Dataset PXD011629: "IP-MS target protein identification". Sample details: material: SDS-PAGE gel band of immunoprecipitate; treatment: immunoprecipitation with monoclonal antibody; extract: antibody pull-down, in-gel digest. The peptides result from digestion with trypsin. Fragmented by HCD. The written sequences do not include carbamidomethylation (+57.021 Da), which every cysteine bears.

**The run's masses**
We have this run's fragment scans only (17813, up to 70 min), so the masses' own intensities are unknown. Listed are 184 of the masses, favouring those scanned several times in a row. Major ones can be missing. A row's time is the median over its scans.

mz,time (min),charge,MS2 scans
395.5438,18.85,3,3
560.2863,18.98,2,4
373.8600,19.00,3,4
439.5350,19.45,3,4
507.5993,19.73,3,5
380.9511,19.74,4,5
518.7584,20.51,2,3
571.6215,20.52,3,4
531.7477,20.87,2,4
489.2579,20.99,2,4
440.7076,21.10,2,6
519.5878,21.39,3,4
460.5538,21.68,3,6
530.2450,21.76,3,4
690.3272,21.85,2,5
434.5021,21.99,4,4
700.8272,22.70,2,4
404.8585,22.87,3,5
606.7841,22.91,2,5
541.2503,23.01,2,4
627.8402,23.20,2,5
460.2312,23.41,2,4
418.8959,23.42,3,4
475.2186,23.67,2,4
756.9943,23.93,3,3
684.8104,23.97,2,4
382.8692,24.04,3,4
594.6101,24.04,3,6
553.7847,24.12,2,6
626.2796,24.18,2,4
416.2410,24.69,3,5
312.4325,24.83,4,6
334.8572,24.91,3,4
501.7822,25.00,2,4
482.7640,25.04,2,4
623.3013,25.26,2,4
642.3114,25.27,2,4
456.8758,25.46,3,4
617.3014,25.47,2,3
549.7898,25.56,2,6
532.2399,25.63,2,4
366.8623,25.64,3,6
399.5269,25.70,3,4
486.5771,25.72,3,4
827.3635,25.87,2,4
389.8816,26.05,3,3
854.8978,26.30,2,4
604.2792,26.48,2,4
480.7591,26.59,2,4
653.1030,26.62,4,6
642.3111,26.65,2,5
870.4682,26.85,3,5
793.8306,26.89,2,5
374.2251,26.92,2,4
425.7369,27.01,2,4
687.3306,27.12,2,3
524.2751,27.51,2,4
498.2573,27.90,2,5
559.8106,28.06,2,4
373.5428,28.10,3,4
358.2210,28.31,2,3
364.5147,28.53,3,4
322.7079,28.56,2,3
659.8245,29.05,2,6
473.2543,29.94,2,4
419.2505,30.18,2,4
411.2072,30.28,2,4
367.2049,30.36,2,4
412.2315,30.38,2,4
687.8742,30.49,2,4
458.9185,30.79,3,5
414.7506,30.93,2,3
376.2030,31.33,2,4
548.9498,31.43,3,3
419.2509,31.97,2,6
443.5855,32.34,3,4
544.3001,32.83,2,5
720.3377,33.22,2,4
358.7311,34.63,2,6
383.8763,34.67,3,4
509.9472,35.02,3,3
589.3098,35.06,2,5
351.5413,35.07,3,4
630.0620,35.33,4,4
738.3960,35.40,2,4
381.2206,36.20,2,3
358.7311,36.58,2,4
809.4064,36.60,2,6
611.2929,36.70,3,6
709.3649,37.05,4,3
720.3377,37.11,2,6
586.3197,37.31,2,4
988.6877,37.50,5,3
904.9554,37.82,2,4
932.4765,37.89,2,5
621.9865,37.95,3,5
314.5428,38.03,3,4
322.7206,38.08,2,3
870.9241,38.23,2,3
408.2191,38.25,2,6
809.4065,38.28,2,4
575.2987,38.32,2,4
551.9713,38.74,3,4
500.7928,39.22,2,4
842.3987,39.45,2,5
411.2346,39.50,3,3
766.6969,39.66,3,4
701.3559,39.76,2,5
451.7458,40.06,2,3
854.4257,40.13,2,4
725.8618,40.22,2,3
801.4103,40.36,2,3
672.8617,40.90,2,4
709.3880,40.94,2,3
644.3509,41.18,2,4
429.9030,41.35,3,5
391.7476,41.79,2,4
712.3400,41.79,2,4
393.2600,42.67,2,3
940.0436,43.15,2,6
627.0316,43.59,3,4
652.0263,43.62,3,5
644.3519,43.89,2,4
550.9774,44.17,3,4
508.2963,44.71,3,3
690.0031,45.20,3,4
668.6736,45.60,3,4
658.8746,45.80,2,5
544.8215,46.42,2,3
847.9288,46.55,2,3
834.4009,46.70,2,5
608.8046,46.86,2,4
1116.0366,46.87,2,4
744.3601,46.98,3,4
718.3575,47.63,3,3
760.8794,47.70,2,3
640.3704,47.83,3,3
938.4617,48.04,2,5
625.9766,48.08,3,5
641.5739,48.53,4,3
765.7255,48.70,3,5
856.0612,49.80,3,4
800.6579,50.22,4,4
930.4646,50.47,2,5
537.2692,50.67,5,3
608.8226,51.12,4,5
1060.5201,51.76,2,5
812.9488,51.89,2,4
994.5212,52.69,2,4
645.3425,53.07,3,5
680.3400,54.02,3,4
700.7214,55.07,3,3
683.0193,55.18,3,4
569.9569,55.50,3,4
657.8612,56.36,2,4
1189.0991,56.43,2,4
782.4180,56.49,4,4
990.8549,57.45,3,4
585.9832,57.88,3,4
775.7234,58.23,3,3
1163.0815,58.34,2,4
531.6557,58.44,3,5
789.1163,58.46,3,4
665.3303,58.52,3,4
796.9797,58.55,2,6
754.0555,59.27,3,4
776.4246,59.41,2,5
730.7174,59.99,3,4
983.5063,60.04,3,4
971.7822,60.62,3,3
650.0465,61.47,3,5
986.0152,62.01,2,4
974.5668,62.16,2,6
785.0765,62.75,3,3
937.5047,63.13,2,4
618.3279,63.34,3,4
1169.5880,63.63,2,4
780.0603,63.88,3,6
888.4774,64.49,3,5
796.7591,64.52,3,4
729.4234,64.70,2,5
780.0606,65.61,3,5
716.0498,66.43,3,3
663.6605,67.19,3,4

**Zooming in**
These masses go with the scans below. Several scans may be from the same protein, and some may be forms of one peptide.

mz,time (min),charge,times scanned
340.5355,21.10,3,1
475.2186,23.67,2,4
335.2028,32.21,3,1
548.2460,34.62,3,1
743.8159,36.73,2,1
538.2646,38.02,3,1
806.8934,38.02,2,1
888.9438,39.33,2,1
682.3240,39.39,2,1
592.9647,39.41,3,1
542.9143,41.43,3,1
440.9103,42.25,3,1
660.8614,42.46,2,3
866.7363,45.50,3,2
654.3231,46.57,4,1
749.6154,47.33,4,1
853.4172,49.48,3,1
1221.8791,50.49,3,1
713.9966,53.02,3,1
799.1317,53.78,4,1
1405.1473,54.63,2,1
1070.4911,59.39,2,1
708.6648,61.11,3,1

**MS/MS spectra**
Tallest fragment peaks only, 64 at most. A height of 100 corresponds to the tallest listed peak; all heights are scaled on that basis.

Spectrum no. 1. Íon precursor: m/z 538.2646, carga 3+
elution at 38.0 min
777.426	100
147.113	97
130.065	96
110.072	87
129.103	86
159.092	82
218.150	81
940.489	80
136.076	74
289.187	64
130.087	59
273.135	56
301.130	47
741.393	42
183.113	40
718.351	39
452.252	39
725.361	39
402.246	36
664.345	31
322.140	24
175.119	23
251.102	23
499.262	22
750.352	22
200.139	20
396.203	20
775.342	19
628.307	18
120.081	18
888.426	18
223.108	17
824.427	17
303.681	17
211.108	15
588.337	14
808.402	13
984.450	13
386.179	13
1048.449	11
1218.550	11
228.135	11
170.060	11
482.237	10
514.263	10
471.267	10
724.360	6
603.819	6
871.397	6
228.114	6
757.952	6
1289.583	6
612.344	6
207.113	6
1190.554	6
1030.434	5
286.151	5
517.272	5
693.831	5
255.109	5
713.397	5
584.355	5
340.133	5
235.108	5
Sequence: LNDRIEM[+15.9949]WSYAAK [almost certain, 99%]
From: Golgi apparatus protein 1 (GLG1, Q92896, Homo sapiens)
Fragment annotation: 147.113 [y1] | 129.103 [y1-H2O] | 159.092 [imm(W)] | 218.150 [y2] | 136.076 [imm(Y)] | 289.187 [y3] | 130.087 [y1-NH3] | 741.393 [b6] | 718.351 [y12-CH4SO²⁺] | 452.252 [y4] | 725.361 [y6] | 322.140 [int. SYA] | 499.262 [b4] | 750.352 [y12²⁺] | 200.139 [a2] | 888.426 [b7] | 824.427 [b7-CH4SO] | 211.108 [b2-NH3] | 808.402 [y7-CH4SO] | 386.179 [int. NDR] | 228.135 [b2] | 482.237 [b4-NH3] | 514.263 [int. DRIE] | 471.267 [a4] | 724.360 [b6-NH3] | 871.397 [b7-NH3] | 612.344 [b5] | 713.397 [a6] | 584.355 [a5]

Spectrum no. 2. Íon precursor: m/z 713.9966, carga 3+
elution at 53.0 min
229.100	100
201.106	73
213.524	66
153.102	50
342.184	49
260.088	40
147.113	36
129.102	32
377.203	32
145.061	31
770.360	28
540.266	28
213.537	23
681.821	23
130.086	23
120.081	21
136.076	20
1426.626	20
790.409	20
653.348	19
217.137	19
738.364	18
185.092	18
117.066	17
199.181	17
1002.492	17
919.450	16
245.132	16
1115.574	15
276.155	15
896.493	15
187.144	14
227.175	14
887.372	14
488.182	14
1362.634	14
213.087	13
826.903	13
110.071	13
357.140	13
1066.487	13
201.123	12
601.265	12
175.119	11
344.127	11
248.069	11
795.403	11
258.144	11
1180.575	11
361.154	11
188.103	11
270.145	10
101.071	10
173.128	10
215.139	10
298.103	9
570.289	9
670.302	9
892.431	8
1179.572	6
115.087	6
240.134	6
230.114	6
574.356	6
Sequence: SGDPMILSCLM[+15.9949]EHLYTEK [almost certain, 99%]
From: Golgi apparatus protein 1 (GLG1, Q92896, Homo sapiens)
Fragment annotation: 342.184 [int. PMI] | 260.088 [b3] | 147.113 [y1] | 129.102 [y1-H2O] | 377.203 [y3] | 145.061 [b2] | 770.360 [y12²⁺] | 540.266 [y4] | 130.086 [y1-NH3] | 136.076 [imm(Y)] | 1426.626 [y11] | 790.409 [y6] | 653.348 [y5] | 738.364 [y12-CH4SO²⁺] | 117.066 [a2] | 1002.492 [y8-CH4SO] | 919.450 [y7] | 1115.574 [y9-CH4SO] | 276.155 [y2] | 488.182 [b5] | 1362.634 [y11-CH4SO] | 826.903 [y13²⁺] | 110.071 [imm(H)] | 357.140 [b4] | 1066.487 [y8] | 601.265 [b6] | 344.127 [int. DPM] | 258.144 [y2-H2O] | 361.154 [int. LSC] | 670.302 [y10²⁺] | 892.431 [y14²⁺] | 1179.572 [y9]

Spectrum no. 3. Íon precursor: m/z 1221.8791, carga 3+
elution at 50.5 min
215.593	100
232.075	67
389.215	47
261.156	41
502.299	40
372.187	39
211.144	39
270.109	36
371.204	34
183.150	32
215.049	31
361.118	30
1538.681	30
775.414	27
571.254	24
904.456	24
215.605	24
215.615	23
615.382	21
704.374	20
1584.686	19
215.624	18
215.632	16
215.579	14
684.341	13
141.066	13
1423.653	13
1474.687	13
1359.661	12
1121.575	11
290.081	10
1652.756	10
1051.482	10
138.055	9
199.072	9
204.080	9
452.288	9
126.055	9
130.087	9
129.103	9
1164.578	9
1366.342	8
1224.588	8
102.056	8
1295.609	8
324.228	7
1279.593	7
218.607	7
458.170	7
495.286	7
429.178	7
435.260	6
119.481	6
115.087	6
Sequence: ACEPIIQNFCHDVADNQIDSGDLM[+15.9949]ECLIQNK [almost certain, 99%]
From: Golgi apparatus protein 1 (GLG1, Q92896, Homo sapiens)
Fragment annotation: 232.075 [b2] | 389.215 [y3] | 261.156 [y2] | 502.299 [y4] | 372.187 [y3-NH3] | 211.144 [int. PI] | 371.204 [y3-H2O] | 183.150 [int. PI-CO] | 361.118 [b3] | 1538.681 [y13] | 775.414 [y6] | 571.254 [b5] | 904.456 [y7] | 615.382 [y5] | 1584.686 [b13] | 684.341 [b6] | 1423.653 [y12] | 1474.687 [y13-CH4SO] | 1359.661 [y12-CH4SO] | 290.081 [int. CE] | 1051.482 [y8] | 204.080 [a2] | 452.288 [int. PIIQ] | 130.087 [y1-NH3] | 129.103 [y1-H2O] | 1164.578 [y9] | 102.056 [imm(E)] | 324.228 [int. PII] | 1279.593 [y10] | 458.170 [b4]

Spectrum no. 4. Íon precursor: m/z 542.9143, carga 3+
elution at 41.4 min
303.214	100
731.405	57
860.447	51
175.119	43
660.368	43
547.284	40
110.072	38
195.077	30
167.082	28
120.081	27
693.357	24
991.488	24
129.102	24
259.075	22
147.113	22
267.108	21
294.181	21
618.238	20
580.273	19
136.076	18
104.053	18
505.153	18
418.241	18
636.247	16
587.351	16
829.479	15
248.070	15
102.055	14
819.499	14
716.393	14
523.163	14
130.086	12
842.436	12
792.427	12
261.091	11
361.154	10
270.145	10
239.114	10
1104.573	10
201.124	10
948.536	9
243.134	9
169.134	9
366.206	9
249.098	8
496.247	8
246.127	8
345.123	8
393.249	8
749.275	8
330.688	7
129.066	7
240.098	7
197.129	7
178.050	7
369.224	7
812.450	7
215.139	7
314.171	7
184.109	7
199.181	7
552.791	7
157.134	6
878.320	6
Sequence: QM[+15.9949]SCLMEALEDKR [almost certain, 99%]
From: Golgi apparatus protein 1 (GLG1, Q92896, Homo sapiens)
Fragment annotation: 303.214 [y2] | 731.405 [y6] | 860.447 [y7] | 175.119 [y1] | 660.368 [y5] | 547.284 [y4] | 991.488 [y8] | 259.075 [b2-NH3] | 618.238 [b5-H2O] | 104.053 [imm(M)] | 505.153 [b4-H2O] | 418.241 [y3] | 636.247 [b5] | 248.070 [int. SC] | 102.055 [imm(E)] | 523.163 [b4] | 842.436 [y7-H2O] | 261.091 [int. ME] | 361.154 [int. SCL] | 1104.573 [y9] | 243.134 [int. LE] | 366.206 [y6²⁺] | 496.247 [y8²⁺] | 345.123 [b3-H2O] | 749.275 [b6-H2O] | 330.688 [y5²⁺] | 215.139 [int. LE-CO] | 314.171 [int. EAL] | 552.791 [y9²⁺] | 878.320 [b7-H2O]
Probably mixed in: HELAEIVFK/2 at m/z 543.30, with 147.113 [y1] | 267.108 [b2] | 294.181 [y2] | 393.249 [y3] | 580.273 [b5] | 693.357 [b6] | 792.427 [b7] | 819.499 [y7] | 948.536 [y8]

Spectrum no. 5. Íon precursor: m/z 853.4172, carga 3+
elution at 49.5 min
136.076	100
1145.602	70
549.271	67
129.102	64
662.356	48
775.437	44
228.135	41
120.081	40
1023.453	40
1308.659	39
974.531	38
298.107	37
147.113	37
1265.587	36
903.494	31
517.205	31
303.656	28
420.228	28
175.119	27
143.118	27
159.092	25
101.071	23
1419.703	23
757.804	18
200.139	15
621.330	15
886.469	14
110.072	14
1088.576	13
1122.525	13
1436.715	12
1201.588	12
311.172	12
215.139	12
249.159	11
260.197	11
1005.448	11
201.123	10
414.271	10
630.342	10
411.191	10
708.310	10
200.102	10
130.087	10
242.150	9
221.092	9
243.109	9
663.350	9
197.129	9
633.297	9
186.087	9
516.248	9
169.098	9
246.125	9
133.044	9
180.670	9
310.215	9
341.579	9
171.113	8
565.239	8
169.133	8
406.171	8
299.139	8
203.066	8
Sequence: SDIKNFCSAVQYGNAQIIECLK [almost certain, 99%]
From: Golgi apparatus protein 1 (GLG1, Q92896, Homo sapiens)
Fragment annotation: 136.076 [imm(Y)] | 1145.602 [y10] | 549.271 [y4] | 129.102 [y1-H2O] | 662.356 [y5] | 775.437 [y6] | 228.135 [int. VQ] | 120.081 [imm(F)] | 1023.453 [b9] | 1308.659 [y11] | 974.531 [y8] | 147.113 [y1] | 903.494 [y7] | 420.228 [y3] | 143.118 [int. AV-CO] | 101.071 [imm(Q)] | 1419.703 [y12-NH3] | 200.139 [int. VQ-CO] | 886.469 [y7-NH3] | 1088.576 [y9] | 1122.525 [b10] | 1436.715 [y12] | 260.197 [y2] | 1005.448 [b9-H2O] | 200.102 [int. AQ] | 130.087 [y1-NH3] | 242.150 [int. QI] | 221.092 [int. YG] | 243.109 [int. GNA] | 186.087 [int. NA] | 516.248 [int. IIEC] | 133.044 [imm(C(cam))] | 171.113 [int. AV] | 406.171 [int. YGNA] | 203.066 [b2]

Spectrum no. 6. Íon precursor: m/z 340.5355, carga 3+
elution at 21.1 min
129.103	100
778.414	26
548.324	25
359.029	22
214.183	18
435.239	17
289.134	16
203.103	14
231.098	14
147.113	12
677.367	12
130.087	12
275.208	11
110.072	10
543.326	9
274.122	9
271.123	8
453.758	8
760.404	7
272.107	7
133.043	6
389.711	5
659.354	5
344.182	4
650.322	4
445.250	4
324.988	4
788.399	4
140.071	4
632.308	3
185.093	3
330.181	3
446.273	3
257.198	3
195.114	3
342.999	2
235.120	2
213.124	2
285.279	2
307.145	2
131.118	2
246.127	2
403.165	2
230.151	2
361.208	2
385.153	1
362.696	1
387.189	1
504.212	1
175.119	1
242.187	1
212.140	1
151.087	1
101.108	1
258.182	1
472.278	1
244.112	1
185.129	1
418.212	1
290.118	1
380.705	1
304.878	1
Sequence: IKTELCKK [almost certain, 99%]
From: Golgi apparatus protein 1 (GLG1, Q92896, Homo sapiens)
Fragment annotation: 129.103 [y1-H2O] | 778.414 [y6] | 548.324 [y4] | 435.239 [y3] | 147.113 [y1] | 677.367 [y5] | 130.087 [y1-NH3] | 275.208 [y2] | 453.758 [y7²⁺] | 760.404 [y6-H2O] | 133.043 [imm(C(cam))] | 389.711 [y6²⁺] | 659.354 [y5-H2O] | 344.182 [int. TEL] | 445.250 [y7-NH3²⁺] | 330.181 [y5-H2O²⁺] | 257.198 [y2-H2O] | 403.165 [int. ELC] | 385.153 [int. ELC-H2O] | 504.212 [int. TELC] | 242.187 [b2] | 101.108 [imm(K)] | 258.182 [y2-NH3] | 472.278 [b4] | 418.212 [y3-NH3] | 380.705 [y6-H2O²⁺]

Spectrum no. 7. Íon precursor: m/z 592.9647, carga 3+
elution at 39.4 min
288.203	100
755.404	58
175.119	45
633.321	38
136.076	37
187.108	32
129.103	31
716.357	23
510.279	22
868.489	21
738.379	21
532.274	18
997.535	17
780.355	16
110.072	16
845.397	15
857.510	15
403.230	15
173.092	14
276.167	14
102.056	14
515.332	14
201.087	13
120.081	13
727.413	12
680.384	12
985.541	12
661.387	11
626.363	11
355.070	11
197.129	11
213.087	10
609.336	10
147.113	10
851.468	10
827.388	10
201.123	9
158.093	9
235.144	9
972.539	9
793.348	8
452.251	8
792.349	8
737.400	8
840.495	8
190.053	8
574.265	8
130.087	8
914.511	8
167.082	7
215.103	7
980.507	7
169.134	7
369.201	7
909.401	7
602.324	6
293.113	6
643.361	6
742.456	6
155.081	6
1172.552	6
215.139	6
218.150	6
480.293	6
Sequence: QLRVEELEM[+15.9949]TEDIR [almost certain, 99%]
From: Golgi apparatus protein 1 (GLG1, Q92896, Homo sapiens)
Fragment annotation: 288.203 [y2] | 755.404 [b6] | 175.119 [y1] | 633.321 [y5] | 716.357 [y6-CH4SO] | 868.489 [b7] | 738.379 [b6-NH3] | 532.274 [y4] | 997.535 [b8] | 780.355 [y6] | 845.397 [y7-CH4SO] | 403.230 [y3] | 102.056 [imm(E)] | 727.413 [a6] | 626.363 [b5] | 609.336 [b5-NH3] | 851.468 [b7-NH3] | 158.093 [y1-NH3] | 737.400 [b6-H2O] | 840.495 [a7] | 980.507 [b8-NH3] | 369.201 [b6-H2O²⁺] | 909.401 [y7] | 480.293 [b4-NH3]
Probably mixed in: AEAGDNLGALVR/2 at m/z 593.31, with 201.087 [b2] | 515.332 [y5] | 742.456 [y7] | 914.511 [y9] | 985.541 [y10]

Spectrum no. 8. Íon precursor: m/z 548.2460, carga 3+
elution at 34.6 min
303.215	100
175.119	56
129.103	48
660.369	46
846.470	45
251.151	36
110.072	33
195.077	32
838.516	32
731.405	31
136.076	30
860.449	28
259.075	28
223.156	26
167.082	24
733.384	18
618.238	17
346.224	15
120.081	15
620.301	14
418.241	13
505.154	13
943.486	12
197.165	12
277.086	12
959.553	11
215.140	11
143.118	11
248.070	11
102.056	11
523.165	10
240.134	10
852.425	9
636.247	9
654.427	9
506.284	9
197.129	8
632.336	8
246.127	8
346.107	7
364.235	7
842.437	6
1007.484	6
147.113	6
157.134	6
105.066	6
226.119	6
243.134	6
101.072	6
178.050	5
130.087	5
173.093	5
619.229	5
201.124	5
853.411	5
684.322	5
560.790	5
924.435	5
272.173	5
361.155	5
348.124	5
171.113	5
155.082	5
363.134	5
Compared with scan 4, this peptide measures about 16.00 Da heavier. Recurring here: that scan's b4, b5, y1, y2, y3, y5, y6 and y7. Moved by the same mass, divided by the ion's charge: that scan's y8 to 1007.484, y9²⁺ to 560.790.
Sequence: QM[+15.9949]SCLM[+15.9949]EALEDKR [almost certain, 99%]
From: Golgi apparatus protein 1 (GLG1, Q92896, Homo sapiens)
Fragment annotation: 303.215 [y2] | 175.119 [y1] | 660.369 [y5] | 731.405 [y6] | 860.449 [y7] | 259.075 [b2-NH3] | 618.238 [b5-H2O] | 418.241 [y3] | 505.154 [b4-H2O] | 943.486 [y8-CH4SO] | 102.056 [imm(E)] | 523.165 [b4] | 636.247 [b5] | 346.107 [b3-NH3] | 842.437 [y7-H2O] | 1007.484 [y8] | 101.072 [a1] | 619.229 [b5-NH3] | 684.322 [y11²⁺] | 560.790 [y9²⁺] | 361.155 [int. SCL] | 348.124 [int. M[+15.9949]EA] | 363.134 [b3]
Probably mixed in: HLLIGVSSDR/2 at m/z 548.81, with 251.151 [b2] | 364.235 [b3] | 620.301 [y6] | 733.384 [y7] | 846.470 [y8] | 959.553 [y9]

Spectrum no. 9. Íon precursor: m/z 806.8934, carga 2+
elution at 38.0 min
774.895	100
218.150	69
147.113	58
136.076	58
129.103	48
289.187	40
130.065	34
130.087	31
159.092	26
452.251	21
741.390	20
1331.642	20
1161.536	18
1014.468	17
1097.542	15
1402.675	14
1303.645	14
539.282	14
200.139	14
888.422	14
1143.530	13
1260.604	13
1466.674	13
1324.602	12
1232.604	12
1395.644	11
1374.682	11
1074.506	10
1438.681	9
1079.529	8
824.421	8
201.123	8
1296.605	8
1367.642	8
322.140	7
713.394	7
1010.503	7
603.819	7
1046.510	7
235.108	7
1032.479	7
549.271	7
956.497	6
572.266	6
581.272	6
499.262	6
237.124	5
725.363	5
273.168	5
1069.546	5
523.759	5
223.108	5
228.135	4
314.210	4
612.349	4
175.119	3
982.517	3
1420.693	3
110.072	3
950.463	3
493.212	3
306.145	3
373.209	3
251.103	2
Same neutral mass as scan 1, at another charge and at about the same time. The peaks in common include scan 1's b5, b6, b7, y1, y2, y3, y4 and y6.
Sequence: LNDRIEM[+15.9949]WSYAAK [almost certain, 99%]
From: Golgi apparatus protein 1 (GLG1, Q92896, Homo sapiens)
Fragment annotation: 774.895 [prec-CH4SO²⁺] | 218.150 [y2] | 147.113 [y1] | 136.076 [imm(Y)] | 129.103 [y1-H2O] | 289.187 [y3] | 130.087 [y1-NH3] | 159.092 [imm(W)] | 452.251 [y4] | 741.390 [b6] | 1331.642 [b11-CH4SO] | 1161.536 [b9] | 1097.542 [b9-CH4SO] | 1402.675 [b12-CH4SO] | 539.282 [y5] | 200.139 [a2] | 888.422 [b7] | 1143.530 [b9-H2O] | 1260.604 [b10-CH4SO] | 1466.674 [b12] | 1324.602 [b10] | 1395.644 [b11] | 1074.506 [b8] | 1438.681 [a12] | 824.421 [b7-CH4SO] | 201.123 [y2-NH3] | 1296.605 [a10] | 1367.642 [y11-H2O] | 322.140 [int. SYA] | 713.394 [a6] | 1010.503 [b8-CH4SO] | 1046.510 [a8] | 235.108 [int. YA] | 572.266 [b9-H2O²⁺] | 581.272 [b9²⁺] | 499.262 [b4] | 725.363 [y6] | 223.108 [int. SY-CO] | 228.135 [b2] | 612.349 [b5] | 306.145 [int. YAA] | 251.103 [int. SY]

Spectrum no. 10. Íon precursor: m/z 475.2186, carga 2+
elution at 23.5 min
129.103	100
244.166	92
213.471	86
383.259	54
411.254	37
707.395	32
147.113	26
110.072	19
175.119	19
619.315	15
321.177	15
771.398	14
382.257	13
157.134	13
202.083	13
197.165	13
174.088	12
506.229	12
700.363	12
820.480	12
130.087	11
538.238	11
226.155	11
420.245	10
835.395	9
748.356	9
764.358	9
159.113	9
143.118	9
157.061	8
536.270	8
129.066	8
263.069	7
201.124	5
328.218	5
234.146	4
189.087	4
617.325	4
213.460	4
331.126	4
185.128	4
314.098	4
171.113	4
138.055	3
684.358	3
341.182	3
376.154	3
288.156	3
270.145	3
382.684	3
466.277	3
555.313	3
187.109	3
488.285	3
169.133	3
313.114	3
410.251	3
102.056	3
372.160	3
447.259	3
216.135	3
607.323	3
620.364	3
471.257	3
Sequence: NSELM[+15.9949]DPK [almost certain, 99%]
From: Golgi apparatus protein 1 (GLG1, Q92896, Homo sapiens)
Fragment annotation: 129.103 [y1-H2O] | 244.166 [y2] | 147.113 [y1] | 619.315 [y5] | 202.083 [b2] | 174.088 [a2] | 506.229 [y4] | 130.087 [y1-NH3] | 226.155 [y2-H2O] | 835.395 [y7] | 748.356 [y6] | 331.126 [b3] | 314.098 [b3-NH3] | 684.358 [y6-CH4SO] | 341.182 [y3-H2O] | 376.154 [int. LM[+15.9949]D] | 555.313 [y5-CH4SO] | 313.114 [b3-H2O] | 102.056 [imm(E)]

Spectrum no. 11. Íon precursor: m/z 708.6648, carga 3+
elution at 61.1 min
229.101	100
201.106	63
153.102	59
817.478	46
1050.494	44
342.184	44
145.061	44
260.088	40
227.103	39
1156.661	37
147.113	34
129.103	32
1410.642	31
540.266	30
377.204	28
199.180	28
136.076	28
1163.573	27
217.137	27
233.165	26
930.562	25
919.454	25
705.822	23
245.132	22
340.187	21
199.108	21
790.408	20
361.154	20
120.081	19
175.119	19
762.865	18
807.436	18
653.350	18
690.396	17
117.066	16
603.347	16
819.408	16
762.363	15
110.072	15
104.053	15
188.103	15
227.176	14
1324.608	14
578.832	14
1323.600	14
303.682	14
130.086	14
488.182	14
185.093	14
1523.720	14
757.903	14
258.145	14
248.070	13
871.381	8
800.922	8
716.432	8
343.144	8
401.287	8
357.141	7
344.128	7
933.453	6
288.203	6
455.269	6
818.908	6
Relative to scan 2, this peptide measures about 16.00 Da lighter. Shared peaks include scan 2's b4, b5, y1, y3, y4, y5, y6 and y7. Shifted by that mass, divided by the ion's charge: scan 2's y8 to 1050.494, y9 to 1163.573, y11 to 1410.642, y12²⁺ to 762.363, y13²⁺ to 818.908.
Sequence: SGDPMILSCLMEHLYTEK [almost certain, 99%]
From: Golgi apparatus protein 1 (GLG1, Q92896, Homo sapiens)
Fragment annotation: 1050.494 [y8] | 342.184 [int. PMI] | 145.061 [b2] | 260.088 [b3] | 147.113 [y1] | 129.103 [y1-H2O] | 1410.642 [y11] | 540.266 [y4] | 377.204 [y3] | 136.076 [imm(Y)] | 1163.573 [y9] | 919.454 [y7] | 705.822 [y11²⁺] | 790.408 [y6] | 361.154 [int. LSC] | 762.865 [y12²⁺ isotope] | 653.350 [y5] | 117.066 [a2] | 762.363 [y12²⁺] | 110.072 [imm(H)] | 104.053 [imm(M)] | 1324.608 [y10 isotope] | 1323.600 [y10] | 130.086 [y1-NH3] | 488.182 [b5] | 1523.720 [y12] | 258.145 [y2-H2O] | 343.144 [int. LSC-H2O] | 357.141 [b4] | 344.128 [int. DPM] | 455.269 [int. PMIL] | 818.908 [y13²⁺]
Probably mixed in: FIPEITISDILR/2 at m/z 708.91, with 175.119 [y1] | 288.203 [y2] | 401.287 [y3] | 603.347 [y5] | 716.432 [y6] | 817.478 [y7] | 930.562 [y8] | 1156.661 [y10]

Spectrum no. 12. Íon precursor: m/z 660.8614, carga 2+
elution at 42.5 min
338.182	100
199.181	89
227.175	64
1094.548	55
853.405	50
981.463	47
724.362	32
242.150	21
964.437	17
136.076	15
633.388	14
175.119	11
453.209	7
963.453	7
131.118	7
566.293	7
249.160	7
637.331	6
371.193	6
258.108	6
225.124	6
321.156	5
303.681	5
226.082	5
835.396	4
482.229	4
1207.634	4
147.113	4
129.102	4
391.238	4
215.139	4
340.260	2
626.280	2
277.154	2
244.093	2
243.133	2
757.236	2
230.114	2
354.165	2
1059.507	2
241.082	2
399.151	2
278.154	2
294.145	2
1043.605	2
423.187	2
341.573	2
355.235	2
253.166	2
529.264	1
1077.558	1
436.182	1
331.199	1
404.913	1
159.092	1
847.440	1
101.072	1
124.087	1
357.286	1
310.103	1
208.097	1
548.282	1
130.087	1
Sequence: IIIQESALDYR [almost certain, 99%]
From: Golgi apparatus protein 1 (GLG1, Q92896, Homo sapiens)
Fragment annotation: 338.182 [y2] | 199.181 [a2] | 227.175 [b2] | 1094.548 [y9] | 853.405 [y7] | 981.463 [y8] | 724.362 [y6] | 242.150 [int. IQ] | 964.437 [y8-NH3] | 136.076 [imm(Y)] | 175.119 [y1] | 453.209 [y3] | 963.453 [y8-H2O] | 566.293 [y4] | 637.331 [y5] | 371.193 [int. IQE] | 258.108 [int. QE] | 321.156 [y2-NH3] | 835.396 [y7-H2O] | 482.229 [y8-H2O²⁺] | 1207.634 [y10] | 340.260 [b3] | 230.114 [int. QE-CO] | 355.235 [int. IIQ] | 436.182 [y3-NH3] | 101.072 [imm(Q)] | 548.282 [y4-H2O]

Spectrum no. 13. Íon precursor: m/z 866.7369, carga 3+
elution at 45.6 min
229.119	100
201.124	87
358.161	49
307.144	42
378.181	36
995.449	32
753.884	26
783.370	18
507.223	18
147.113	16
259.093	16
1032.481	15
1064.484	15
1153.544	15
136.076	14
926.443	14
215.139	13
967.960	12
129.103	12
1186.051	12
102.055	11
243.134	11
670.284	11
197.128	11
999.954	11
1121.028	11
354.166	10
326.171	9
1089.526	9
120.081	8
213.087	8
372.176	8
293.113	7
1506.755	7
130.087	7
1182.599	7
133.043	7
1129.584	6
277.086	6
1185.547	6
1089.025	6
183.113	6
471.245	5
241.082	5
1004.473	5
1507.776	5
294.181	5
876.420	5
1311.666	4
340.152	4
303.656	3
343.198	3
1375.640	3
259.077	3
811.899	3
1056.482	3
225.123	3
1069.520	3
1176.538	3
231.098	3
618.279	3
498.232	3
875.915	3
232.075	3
Sequence: VEELEM[+15.9949]TEDIRLEPDLYEACK [almost certain, 99%]
From: Golgi apparatus protein 1 (GLG1, Q92896, Homo sapiens)
Fragment annotation: 229.119 [b2] | 201.124 [a2] | 358.161 [b3] | 307.144 [y2] | 378.181 [y3] | 995.449 [y8] | 753.884 [y12²⁺] | 783.370 [y6] | 507.223 [y4] | 147.113 [y1] | 259.093 [int. EE] | 1032.481 [y17-CH4SO²⁺] | 1064.484 [y17²⁺] | 1153.544 [y19-CH4SO²⁺] | 136.076 [imm(Y)] | 926.443 [y15²⁺] | 215.139 [int. EL-CO] | 967.960 [y16-CH4SO²⁺] | 129.103 [y1-H2O] | 1186.051 [y19²⁺ isotope] | 102.055 [imm(E)] | 243.134 [int. EL] | 670.284 [y5] | 999.954 [y16²⁺] | 1121.028 [y18²⁺] | 354.166 [int. EEL-H2O] | 326.171 [int. PDL] | 1089.526 [y18-CH4SO²⁺ isotope] | 213.087 [int. PD] | 372.176 [int. EEL] | 293.113 [int. YE] | 1506.755 [y12] | 130.087 [y1-NH3] | 133.043 [imm(C(cam))] | 277.086 [int. EM[+15.9949]] | 1185.547 [y19²⁺] | 1089.025 [y18-CH4SO²⁺] | 471.245 [b4] | 241.082 [int. EE-H2O] | 876.420 [y14²⁺ isotope] | 340.152 [b3-H2O] | 259.077 [int. EM[+15.9949]-H2O] | 225.123 [int. EL-H2O] | 1176.538 [y19-H2O²⁺] | 231.098 [int. TE] | 618.279 [int. PDLYE] | 498.232 [y8²⁺] | 875.915 [y14²⁺] | 232.075 [int. AC]

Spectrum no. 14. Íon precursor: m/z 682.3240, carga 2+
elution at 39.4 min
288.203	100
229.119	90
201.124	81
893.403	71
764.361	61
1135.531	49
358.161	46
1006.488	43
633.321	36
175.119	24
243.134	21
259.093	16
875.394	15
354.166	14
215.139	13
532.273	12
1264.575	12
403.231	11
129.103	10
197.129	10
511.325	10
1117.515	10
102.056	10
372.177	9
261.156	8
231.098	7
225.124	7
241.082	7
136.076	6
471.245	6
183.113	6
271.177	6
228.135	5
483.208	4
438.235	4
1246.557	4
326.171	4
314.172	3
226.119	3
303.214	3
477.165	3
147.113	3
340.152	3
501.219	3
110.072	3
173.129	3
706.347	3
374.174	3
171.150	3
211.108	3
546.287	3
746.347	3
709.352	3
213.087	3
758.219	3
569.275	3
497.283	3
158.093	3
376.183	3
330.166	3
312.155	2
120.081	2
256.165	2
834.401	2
Against scan 7, the neutral mass is about 413.24 Da lighter. The peaks in common include that scan's y1, y2, y3, y4 and y5.
Sequence: VEELEMTEDIR [almost certain, 99%]
From: Golgi apparatus protein 1 (GLG1, Q92896, Homo sapiens)
Fragment annotation: 288.203 [y2] | 229.119 [b2] | 201.124 [a2] | 893.403 [y7] | 764.361 [y6] | 1135.531 [y9] | 358.161 [b3] | 1006.488 [y8] | 633.321 [y5] | 175.119 [y1] | 243.134 [int. EL] | 259.093 [int. EE] | 875.394 [y7-H2O] | 354.166 [int. EEL-H2O] | 215.139 [int. EL-CO] | 532.273 [y4] | 1264.575 [y10] | 403.231 [y3] | 1117.515 [y9-H2O] | 102.056 [imm(E)] | 372.177 [int. EEL] | 231.098 [int. TE] | 225.124 [int. EL-H2O] | 241.082 [int. EE-H2O] | 471.245 [b4] | 271.177 [y2-NH3] | 1246.557 [y10-H2O] | 477.165 [int. MTED] | 340.152 [b3-H2O] | 501.219 [int. EELE] | 374.174 [y6-NH3²⁺] | 211.108 [b2-H2O] | 746.347 [y6-H2O] | 213.087 [int. TE-H2O] | 158.093 [y1-NH3] | 330.166 [a3]

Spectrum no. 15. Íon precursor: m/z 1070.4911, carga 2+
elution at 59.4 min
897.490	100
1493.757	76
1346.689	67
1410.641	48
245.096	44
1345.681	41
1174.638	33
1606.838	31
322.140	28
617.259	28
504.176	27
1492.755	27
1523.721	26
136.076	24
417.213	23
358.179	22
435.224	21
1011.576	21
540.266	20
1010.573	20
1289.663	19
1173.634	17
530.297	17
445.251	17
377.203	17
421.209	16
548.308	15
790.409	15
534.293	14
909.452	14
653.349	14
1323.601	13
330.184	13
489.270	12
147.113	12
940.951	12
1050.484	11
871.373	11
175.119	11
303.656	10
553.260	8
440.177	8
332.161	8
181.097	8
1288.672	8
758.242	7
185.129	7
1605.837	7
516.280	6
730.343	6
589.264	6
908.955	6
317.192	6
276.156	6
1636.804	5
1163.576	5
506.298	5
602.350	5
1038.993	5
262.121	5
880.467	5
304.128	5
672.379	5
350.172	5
The same neutral mass as scan 2, in a different charge state, but 6 min later. A modification may sit on another residue here, which would move the fragments between the two sites. Shared peaks include that scan's y1, y2, y3, y4, y5 and y6.
Sequence: SGDPM[+15.9949]ILSCLMEHLYTEK [almost certain, 99%]
From: Golgi apparatus protein 1 (GLG1, Q92896, Homo sapiens)
Fragment annotation: 1410.641 [y11] | 617.259 [b6] | 504.176 [b5] | 1523.721 [y12] | 136.076 [imm(Y)] | 358.179 [int. PM[+15.9949]I] | 540.266 [y4] | 377.203 [y3] | 790.409 [y6] | 653.349 [y5] | 1323.601 [y10] | 147.113 [y1] | 940.951 [y15²⁺] | 1050.484 [y8] | 553.260 [b6-CH4SO] | 440.177 [b5-CH4SO] | 730.343 [b7] | 589.264 [a6] | 908.955 [y15-CH4SO²⁺] | 276.156 [y2] | 1636.804 [y13] | 1163.576 [y9]
Probably mixed in: VSYALLFGDYLPQNIQAAR/2 at m/z 1070.07, with 175.119 [y1] | 317.192 [y3] | 350.172 [b3] | 421.209 [b4] | 445.251 [y4] | 534.293 [b5] | 672.379 [y6] | 897.490 [y8] | 1010.573 [y9] | 1173.634 [y10] | 1288.672 [y11] | 1345.681 [y12] | 1492.755 [y13] | 1605.837 [y14]

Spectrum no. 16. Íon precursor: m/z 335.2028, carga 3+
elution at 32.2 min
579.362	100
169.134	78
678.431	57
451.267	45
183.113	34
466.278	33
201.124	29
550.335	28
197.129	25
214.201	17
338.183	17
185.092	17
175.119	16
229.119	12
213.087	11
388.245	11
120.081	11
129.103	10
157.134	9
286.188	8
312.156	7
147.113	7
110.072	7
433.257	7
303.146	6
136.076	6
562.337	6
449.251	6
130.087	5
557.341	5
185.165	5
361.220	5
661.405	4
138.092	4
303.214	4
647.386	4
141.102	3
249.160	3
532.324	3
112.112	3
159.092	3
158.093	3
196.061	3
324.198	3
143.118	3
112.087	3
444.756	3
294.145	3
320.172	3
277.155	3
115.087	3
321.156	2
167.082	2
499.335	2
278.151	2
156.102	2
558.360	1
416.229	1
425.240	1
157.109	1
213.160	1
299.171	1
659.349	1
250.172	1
Sequence: LDPVLYRK [almost certain, 99%]
From: Golgi apparatus protein 1 (GLG1, Q92896, Homo sapiens)
Fragment annotation: 579.362 [y4] | 169.134 [int. PV-CO] | 678.431 [y5] | 466.278 [y3] | 201.124 [a2] | 197.129 [int. PV] | 185.092 [int. DP-CO] | 229.119 [b2] | 213.087 [int. DP] | 388.245 [y6²⁺] | 129.103 [y1-H2O] | 286.188 [y2-NH3] | 312.156 [int. DPV] | 147.113 [y1] | 433.257 [int. LYR] | 136.076 [imm(Y)] | 562.337 [y4-NH3] | 449.251 [y3-NH3] | 130.087 [y1-NH3] | 185.165 [int. VL-CO] | 661.405 [y5-NH3] | 303.214 [y2] | 249.160 [int. LY-CO] | 532.324 [int. VLYR] | 112.087 [imm(R-NH3)] | 320.172 [int. YR] | 277.155 [int. LY] | 425.240 [b4] | 213.160 [int. VL]

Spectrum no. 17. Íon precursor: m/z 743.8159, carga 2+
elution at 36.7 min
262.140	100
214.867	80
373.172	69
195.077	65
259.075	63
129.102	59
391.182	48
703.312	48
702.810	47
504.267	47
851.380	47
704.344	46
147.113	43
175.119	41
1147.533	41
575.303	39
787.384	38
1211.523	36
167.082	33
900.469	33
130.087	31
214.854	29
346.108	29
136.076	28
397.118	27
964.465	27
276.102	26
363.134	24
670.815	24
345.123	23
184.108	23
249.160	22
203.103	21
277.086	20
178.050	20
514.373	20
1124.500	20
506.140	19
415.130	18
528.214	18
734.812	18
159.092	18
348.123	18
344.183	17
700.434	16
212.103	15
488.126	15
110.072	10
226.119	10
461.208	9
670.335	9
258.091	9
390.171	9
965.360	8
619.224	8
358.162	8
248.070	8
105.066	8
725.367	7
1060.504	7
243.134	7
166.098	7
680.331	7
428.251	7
Relative to scan 8, the neutral mass is about 156.10 Da lighter. The peaks in common include scan 8's b3. Shifted by that mass: that scan's y2 to 147.113 (y1 here), y3 to 262.140 (y2 here), y5 to 504.267 (y4 here), y6 to 575.303 (y5 here), y7 to 704.344 (y6 here).
Sequence: QM[+15.9949]SCLM[+15.9949]EALEDK [almost certain, 99%]
From: Golgi apparatus protein 1 (GLG1, Q92896, Homo sapiens)
Fragment annotation: 262.140 [y2] | 373.172 [y3-H2O] | 259.075 [b2-NH3] | 129.102 [y1-H2O] | 391.182 [y3] | 504.267 [y4] | 851.380 [y7] | 704.344 [y6] | 147.113 [y1] | 1147.533 [y10-CH4SO] | 575.303 [y5] | 787.384 [y7-CH4SO] | 1211.523 [y10] | 900.469 [y8-CH4SO] | 130.087 [y1-NH3] | 346.108 [b3-NH3] | 964.465 [y8] | 276.102 [b2] | 363.134 [b3] | 345.123 [b3-H2O] | 277.086 [int. M[+15.9949]E] | 1124.500 [y9] | 506.140 [b4-NH3] | 734.812 [prec-H2O²⁺] | 348.123 [int. M[+15.9949]EA] | 212.103 [b2-CH4SO] | 461.208 [int. LM[+15.9949]EA] | 258.091 [b2-H2O] | 390.171 [int. LM[+15.9949]E] | 965.360 [b8-H2O] | 619.224 [b5-NH3] | 358.162 [int. LED] | 248.070 [int. SC] | 1060.504 [y9-CH4SO] | 243.134 [int. LE]

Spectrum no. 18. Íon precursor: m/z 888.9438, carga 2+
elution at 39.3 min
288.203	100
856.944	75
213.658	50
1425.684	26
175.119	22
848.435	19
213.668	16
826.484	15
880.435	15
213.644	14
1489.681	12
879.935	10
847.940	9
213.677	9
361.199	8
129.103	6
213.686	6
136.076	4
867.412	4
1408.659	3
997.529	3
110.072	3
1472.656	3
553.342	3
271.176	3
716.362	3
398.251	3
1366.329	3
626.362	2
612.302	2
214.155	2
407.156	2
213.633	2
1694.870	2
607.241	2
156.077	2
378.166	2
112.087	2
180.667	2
Same neutral mass as scan 7, at another charge and at about the same time. Recurring here: scan 7's b5, b8, y1 and y2.
Sequence: QLRVEELEM[+15.9949]TEDIR [highly likely, 90%]
From: Golgi apparatus protein 1 (GLG1, Q92896, Homo sapiens)
Fragment annotation: 288.203 [y2] | 856.944 [prec-CH4SO²⁺] | 1425.684 [b12-CH4SO] | 175.119 [y1] | 880.435 [prec-NH3²⁺] | 1489.681 [b12] | 879.935 [prec-H2O²⁺] | 997.529 [b8] | 1472.656 [b12-NH3] | 271.176 [y2-NH3] | 398.251 [b3] | 626.362 [b5] | 214.155 [a2] | 112.087 [imm(R-NH3)]

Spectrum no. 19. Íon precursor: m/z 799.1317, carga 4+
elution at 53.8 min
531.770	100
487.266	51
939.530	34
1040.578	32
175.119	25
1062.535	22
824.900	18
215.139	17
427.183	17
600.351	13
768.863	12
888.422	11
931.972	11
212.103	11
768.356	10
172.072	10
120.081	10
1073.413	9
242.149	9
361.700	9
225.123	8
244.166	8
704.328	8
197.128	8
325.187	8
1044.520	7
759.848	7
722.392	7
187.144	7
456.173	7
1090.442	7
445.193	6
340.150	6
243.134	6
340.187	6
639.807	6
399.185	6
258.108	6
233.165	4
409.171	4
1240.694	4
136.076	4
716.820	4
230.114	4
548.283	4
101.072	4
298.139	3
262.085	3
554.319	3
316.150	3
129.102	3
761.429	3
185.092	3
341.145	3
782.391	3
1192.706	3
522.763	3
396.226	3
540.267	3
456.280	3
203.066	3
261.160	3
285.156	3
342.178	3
Sequence: GNLGM[+15.9949]NCQQALQTLIQETDPGADYRIDR [highly likely, 90%]
From: Golgi apparatus protein 1 (GLG1, Q92896, Homo sapiens)
Fragment annotation: 531.770 [y9²⁺] | 175.119 [y1] | 1062.535 [y9] | 824.900 [y14²⁺] | 215.139 [int. TL] | 768.863 [y13²⁺ isotope] | 931.972 [y16²⁺] | 212.103 [int. QT-H2O] | 768.356 [y13²⁺] | 172.072 [b2] | 1073.413 [b10-NH3] | 242.149 [int. LQ] | 361.700 [y5²⁺] | 704.328 [y12²⁺] | 197.128 [int. TL-H2O] | 1044.520 [y9-H2O] | 759.848 [y13-NH3²⁺] | 722.392 [y5] | 187.144 [int. TL-CO] | 1090.442 [b10] | 639.807 [y11²⁺] | 258.108 [int. QE] | 136.076 [imm(Y)] | 230.114 [int. QT] | 548.283 [int. DYRI] | 101.072 [imm(Q)] | 262.085 [int. M[+15.9949]N] | 341.145 [int. DPGA] | 522.763 [y9-H2O²⁺] | 456.280 [int. LQTL] | 285.156 [b3] | 342.178 [b4]

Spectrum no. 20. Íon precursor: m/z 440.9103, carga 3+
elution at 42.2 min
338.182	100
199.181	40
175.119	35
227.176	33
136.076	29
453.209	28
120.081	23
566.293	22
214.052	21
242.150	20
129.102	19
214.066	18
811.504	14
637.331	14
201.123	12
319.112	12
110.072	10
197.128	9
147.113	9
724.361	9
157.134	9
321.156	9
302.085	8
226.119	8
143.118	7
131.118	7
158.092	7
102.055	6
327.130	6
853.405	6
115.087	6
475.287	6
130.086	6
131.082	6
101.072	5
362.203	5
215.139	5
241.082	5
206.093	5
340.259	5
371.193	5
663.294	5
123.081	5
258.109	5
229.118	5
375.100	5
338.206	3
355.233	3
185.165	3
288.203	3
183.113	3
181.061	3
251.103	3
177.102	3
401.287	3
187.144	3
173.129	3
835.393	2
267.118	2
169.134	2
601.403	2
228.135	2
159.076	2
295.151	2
Same neutral mass as scan 12, at another charge and at about the same time. Recurring here: scan 12's b3, y1, y2, y3, y4, y5, y6 and y7.
Sequence: IIIQESALDYR [almost certain, 99%]
From: Golgi apparatus protein 1 (GLG1, Q92896, Homo sapiens)
Fragment annotation: 338.182 [y2] | 199.181 [a2] | 175.119 [y1] | 227.176 [b2] | 136.076 [imm(Y)] | 453.209 [y3] | 566.293 [y4] | 242.150 [int. IQ] | 637.331 [y5] | 201.123 [int. LD-CO] | 724.361 [y6] | 321.156 [y2-NH3] | 158.092 [y1-NH3] | 102.055 [imm(E)] | 853.405 [y7] | 131.082 [int. SA-CO] | 101.072 [imm(Q)] | 340.259 [b3] | 371.193 [int. IQE] | 258.109 [int. QE] | 229.118 [int. LD] | 355.233 [int. IIQ] | 835.393 [y7-H2O] | 159.076 [int. SA]

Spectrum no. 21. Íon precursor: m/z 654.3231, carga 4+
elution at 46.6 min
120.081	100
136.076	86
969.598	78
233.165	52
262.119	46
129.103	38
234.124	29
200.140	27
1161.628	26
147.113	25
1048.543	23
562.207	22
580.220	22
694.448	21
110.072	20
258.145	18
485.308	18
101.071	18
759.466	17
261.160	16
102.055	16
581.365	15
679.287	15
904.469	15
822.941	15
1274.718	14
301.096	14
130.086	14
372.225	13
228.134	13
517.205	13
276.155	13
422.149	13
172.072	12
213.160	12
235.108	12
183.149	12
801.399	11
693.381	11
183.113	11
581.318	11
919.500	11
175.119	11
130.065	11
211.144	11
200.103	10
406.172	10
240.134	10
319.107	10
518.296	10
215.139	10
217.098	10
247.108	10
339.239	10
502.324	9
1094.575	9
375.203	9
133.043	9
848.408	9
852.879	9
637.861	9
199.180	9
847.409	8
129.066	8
Sequence: NFCSAVQYGNAQIIECLKENKK [almost certain, 99%]
From: Golgi apparatus protein 1 (GLG1, Q92896, Homo sapiens)
Fragment annotation: 120.081 [imm(F)] | 136.076 [imm(Y)] | 262.119 [b2] | 129.103 [y1-H2O] | 234.124 [a2] | 200.140 [int. VQ-CO] | 1161.628 [y9] | 147.113 [y1] | 1048.543 [y8] | 562.207 [b5-H2O] | 580.220 [b5] | 258.145 [int. KE] | 101.071 [imm(Q)] | 759.466 [y6] | 102.055 [imm(E)] | 679.287 [b6] | 904.469 [y15²⁺] | 822.941 [y14²⁺] | 1274.718 [y10] | 301.096 [int. CSA-H2O] | 130.086 [y1-NH3] | 372.225 [y3-NH3] | 228.134 [int. VQ] | 422.149 [b3] | 172.072 [int. GN] | 693.381 [y11-NH3²⁺] | 581.318 [y9²⁺] | 919.500 [y7] | 200.103 [int. AQ] | 406.172 [int. YGNA] | 240.134 [int. KE-H2O] | 319.107 [int. CSA] | 518.296 [y4] | 133.043 [imm(C(cam))] | 637.861 [y10²⁺]

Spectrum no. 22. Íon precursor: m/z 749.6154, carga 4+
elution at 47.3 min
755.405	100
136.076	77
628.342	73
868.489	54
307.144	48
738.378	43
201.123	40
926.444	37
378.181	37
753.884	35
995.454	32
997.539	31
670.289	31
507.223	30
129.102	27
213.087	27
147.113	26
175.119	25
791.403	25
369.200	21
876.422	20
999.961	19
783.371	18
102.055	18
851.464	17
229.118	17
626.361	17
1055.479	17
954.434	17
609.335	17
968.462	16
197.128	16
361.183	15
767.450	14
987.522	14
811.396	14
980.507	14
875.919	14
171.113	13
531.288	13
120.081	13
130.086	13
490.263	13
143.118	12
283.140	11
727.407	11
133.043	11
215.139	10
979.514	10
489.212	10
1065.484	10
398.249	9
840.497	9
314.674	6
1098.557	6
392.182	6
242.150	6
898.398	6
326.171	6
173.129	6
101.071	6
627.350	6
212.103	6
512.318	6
Against scan 13, the neutral mass is about 397.24 Da heavier. Recurring here: that scan's y4, y5, y6, y8, y12²⁺, y14²⁺, y15²⁺ and y16²⁺. Shifted by that mass: scan 13's b2 to 626.361 (b5 here), b3 to 755.405 (b6 here), b4 to 868.489 (b7 here).
Sequence: QLRVEELEM[+15.9949]TEDIRLEPDLYEACK [almost certain, 99%]
From: Golgi apparatus protein 1 (GLG1, Q92896, Homo sapiens)
Fragment annotation: 755.405 [b6] | 136.076 [imm(Y)] | 868.489 [b7] | 307.144 [y2] | 738.378 [b6-NH3] | 201.123 [int. VE-CO] | 926.444 [y15²⁺] | 378.181 [y3] | 753.884 [y12²⁺] | 995.454 [y8] | 997.539 [b8] | 670.289 [y5] | 507.223 [y4] | 129.102 [y1-H2O] | 213.087 [int. PD] | 147.113 [y1] | 369.200 [b6-H2O²⁺] | 876.422 [y14²⁺ isotope] | 999.961 [y16²⁺] | 783.371 [y6] | 102.055 [imm(E)] | 851.464 [b7-NH3] | 229.118 [int. VE] | 626.361 [b5] | 1055.479 [y17-H2O²⁺] | 609.335 [b5-NH3] | 811.396 [y13²⁺] | 980.507 [b8-NH3] | 875.919 [y14²⁺] | 130.086 [y1-NH3] | 490.263 [b8-H2O²⁺] | 727.407 [a6] | 133.043 [imm(C(cam))] | 979.514 [b8-H2O] | 489.212 [y4-H2O] | 398.249 [b3] | 840.497 [a7] | 392.182 [int. DLY] | 242.150 [b2] | 898.398 [y7] | 326.171 [int. PDL] | 101.071 [a1] | 512.318 [int. IRLE]

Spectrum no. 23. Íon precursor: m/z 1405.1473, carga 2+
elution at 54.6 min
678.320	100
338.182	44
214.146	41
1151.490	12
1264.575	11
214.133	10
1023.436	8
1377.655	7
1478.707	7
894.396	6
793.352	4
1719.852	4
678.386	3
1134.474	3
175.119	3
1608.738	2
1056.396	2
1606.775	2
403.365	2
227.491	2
Relative to scan 19, this peptide measures about 384.22 Da lighter. Shared peaks include that scan's y1. Shifted by that mass: scan 19's y5 to 338.182 (y2 here), y9 to 678.320 (y6 here).
Sequence: GNLGM[+15.9949]NCQQALQTLIQETDPGADYR [almost certain, 99%]
From: Golgi apparatus protein 1 (GLG1, Q92896, Homo sapiens)
Fragment annotation: 678.320 [y6] | 338.182 [y2] | 1151.490 [y10] | 1264.575 [y11] | 1023.436 [y9] | 1377.655 [y12] | 1478.707 [y13] | 894.396 [y8] | 793.352 [y7] | 1719.852 [y15] | 1134.474 [y10-NH3] | 175.119 [y1] | 1606.775 [y14]

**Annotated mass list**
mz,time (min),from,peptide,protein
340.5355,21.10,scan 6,IKTELCKK,GLG1
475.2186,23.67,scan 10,NSELM[+15.9949]DPK,GLG1
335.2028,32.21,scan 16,LDPVLYRK,GLG1
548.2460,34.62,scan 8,QM[+15.9949]SCLM[+15.9949]EALEDKR,GLG1
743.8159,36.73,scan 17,QM[+15.9949]SCLM[+15.9949]EALEDK,GLG1
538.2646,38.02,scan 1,LNDRIEM[+15.9949]WSYAAK,GLG1
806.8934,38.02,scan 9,LNDRIEM[+15.9949]WSYAAK,GLG1
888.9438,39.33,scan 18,QLRVEELEM[+15.9949]TEDIR,GLG1
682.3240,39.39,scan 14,VEELEMTEDIR,GLG1
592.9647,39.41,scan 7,QLRVEELEM[+15.9949]TEDIR,GLG1
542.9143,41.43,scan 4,QM[+15.9949]SCLMEALEDKR,GLG1
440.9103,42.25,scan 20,IIIQESALDYR,GLG1
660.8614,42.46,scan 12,IIIQESALDYR,GLG1
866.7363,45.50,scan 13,VEELEM[+15.9949]TEDIRLEPDLYEACK,GLG1
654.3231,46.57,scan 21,NFCSAVQYGNAQIIECLKENKK,GLG1
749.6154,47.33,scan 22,QLRVEELEM[+15.9949]TEDIRLEPDLYEACK,GLG1
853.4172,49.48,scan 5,SDIKNFCSAVQYGNAQIIECLK,GLG1
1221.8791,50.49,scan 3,ACEPIIQNFCHDVADNQIDSGDLM[+15.9949]ECLIQNK,GLG1
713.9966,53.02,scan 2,SGDPMILSCLM[+15.9949]EHLYTEK,GLG1
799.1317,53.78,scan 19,GNLGM[+15.9949]NCQQALQTLIQETDPGADYRIDR,GLG1
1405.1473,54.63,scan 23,GNLGM[+15.9949]NCQQALQTLIQETDPGADYR,GLG1
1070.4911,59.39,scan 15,SGDPM[+15.9949]ILSCLMEHLYTEK,GLG1
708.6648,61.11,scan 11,SGDPMILSCLMEHLYTEK,GLG1

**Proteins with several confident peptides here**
- Scans 1, 2, 3, 4, 5, 6, 7, 8, 9, 10, 11, 12, 13, 14, 15, 16, 17, 18, 19, 20, 21, 22 and 23: 17 peptides of Golgi apparatus protein 1 (GLG1, Q92896, Homo sapiens). These scans cover residues 474-501, 520-537, 559-566, 695-725, 804-853, 909-916, 990-1000, 1041-1048, 1089-1101 and 1112-1124 of its 1179 residues.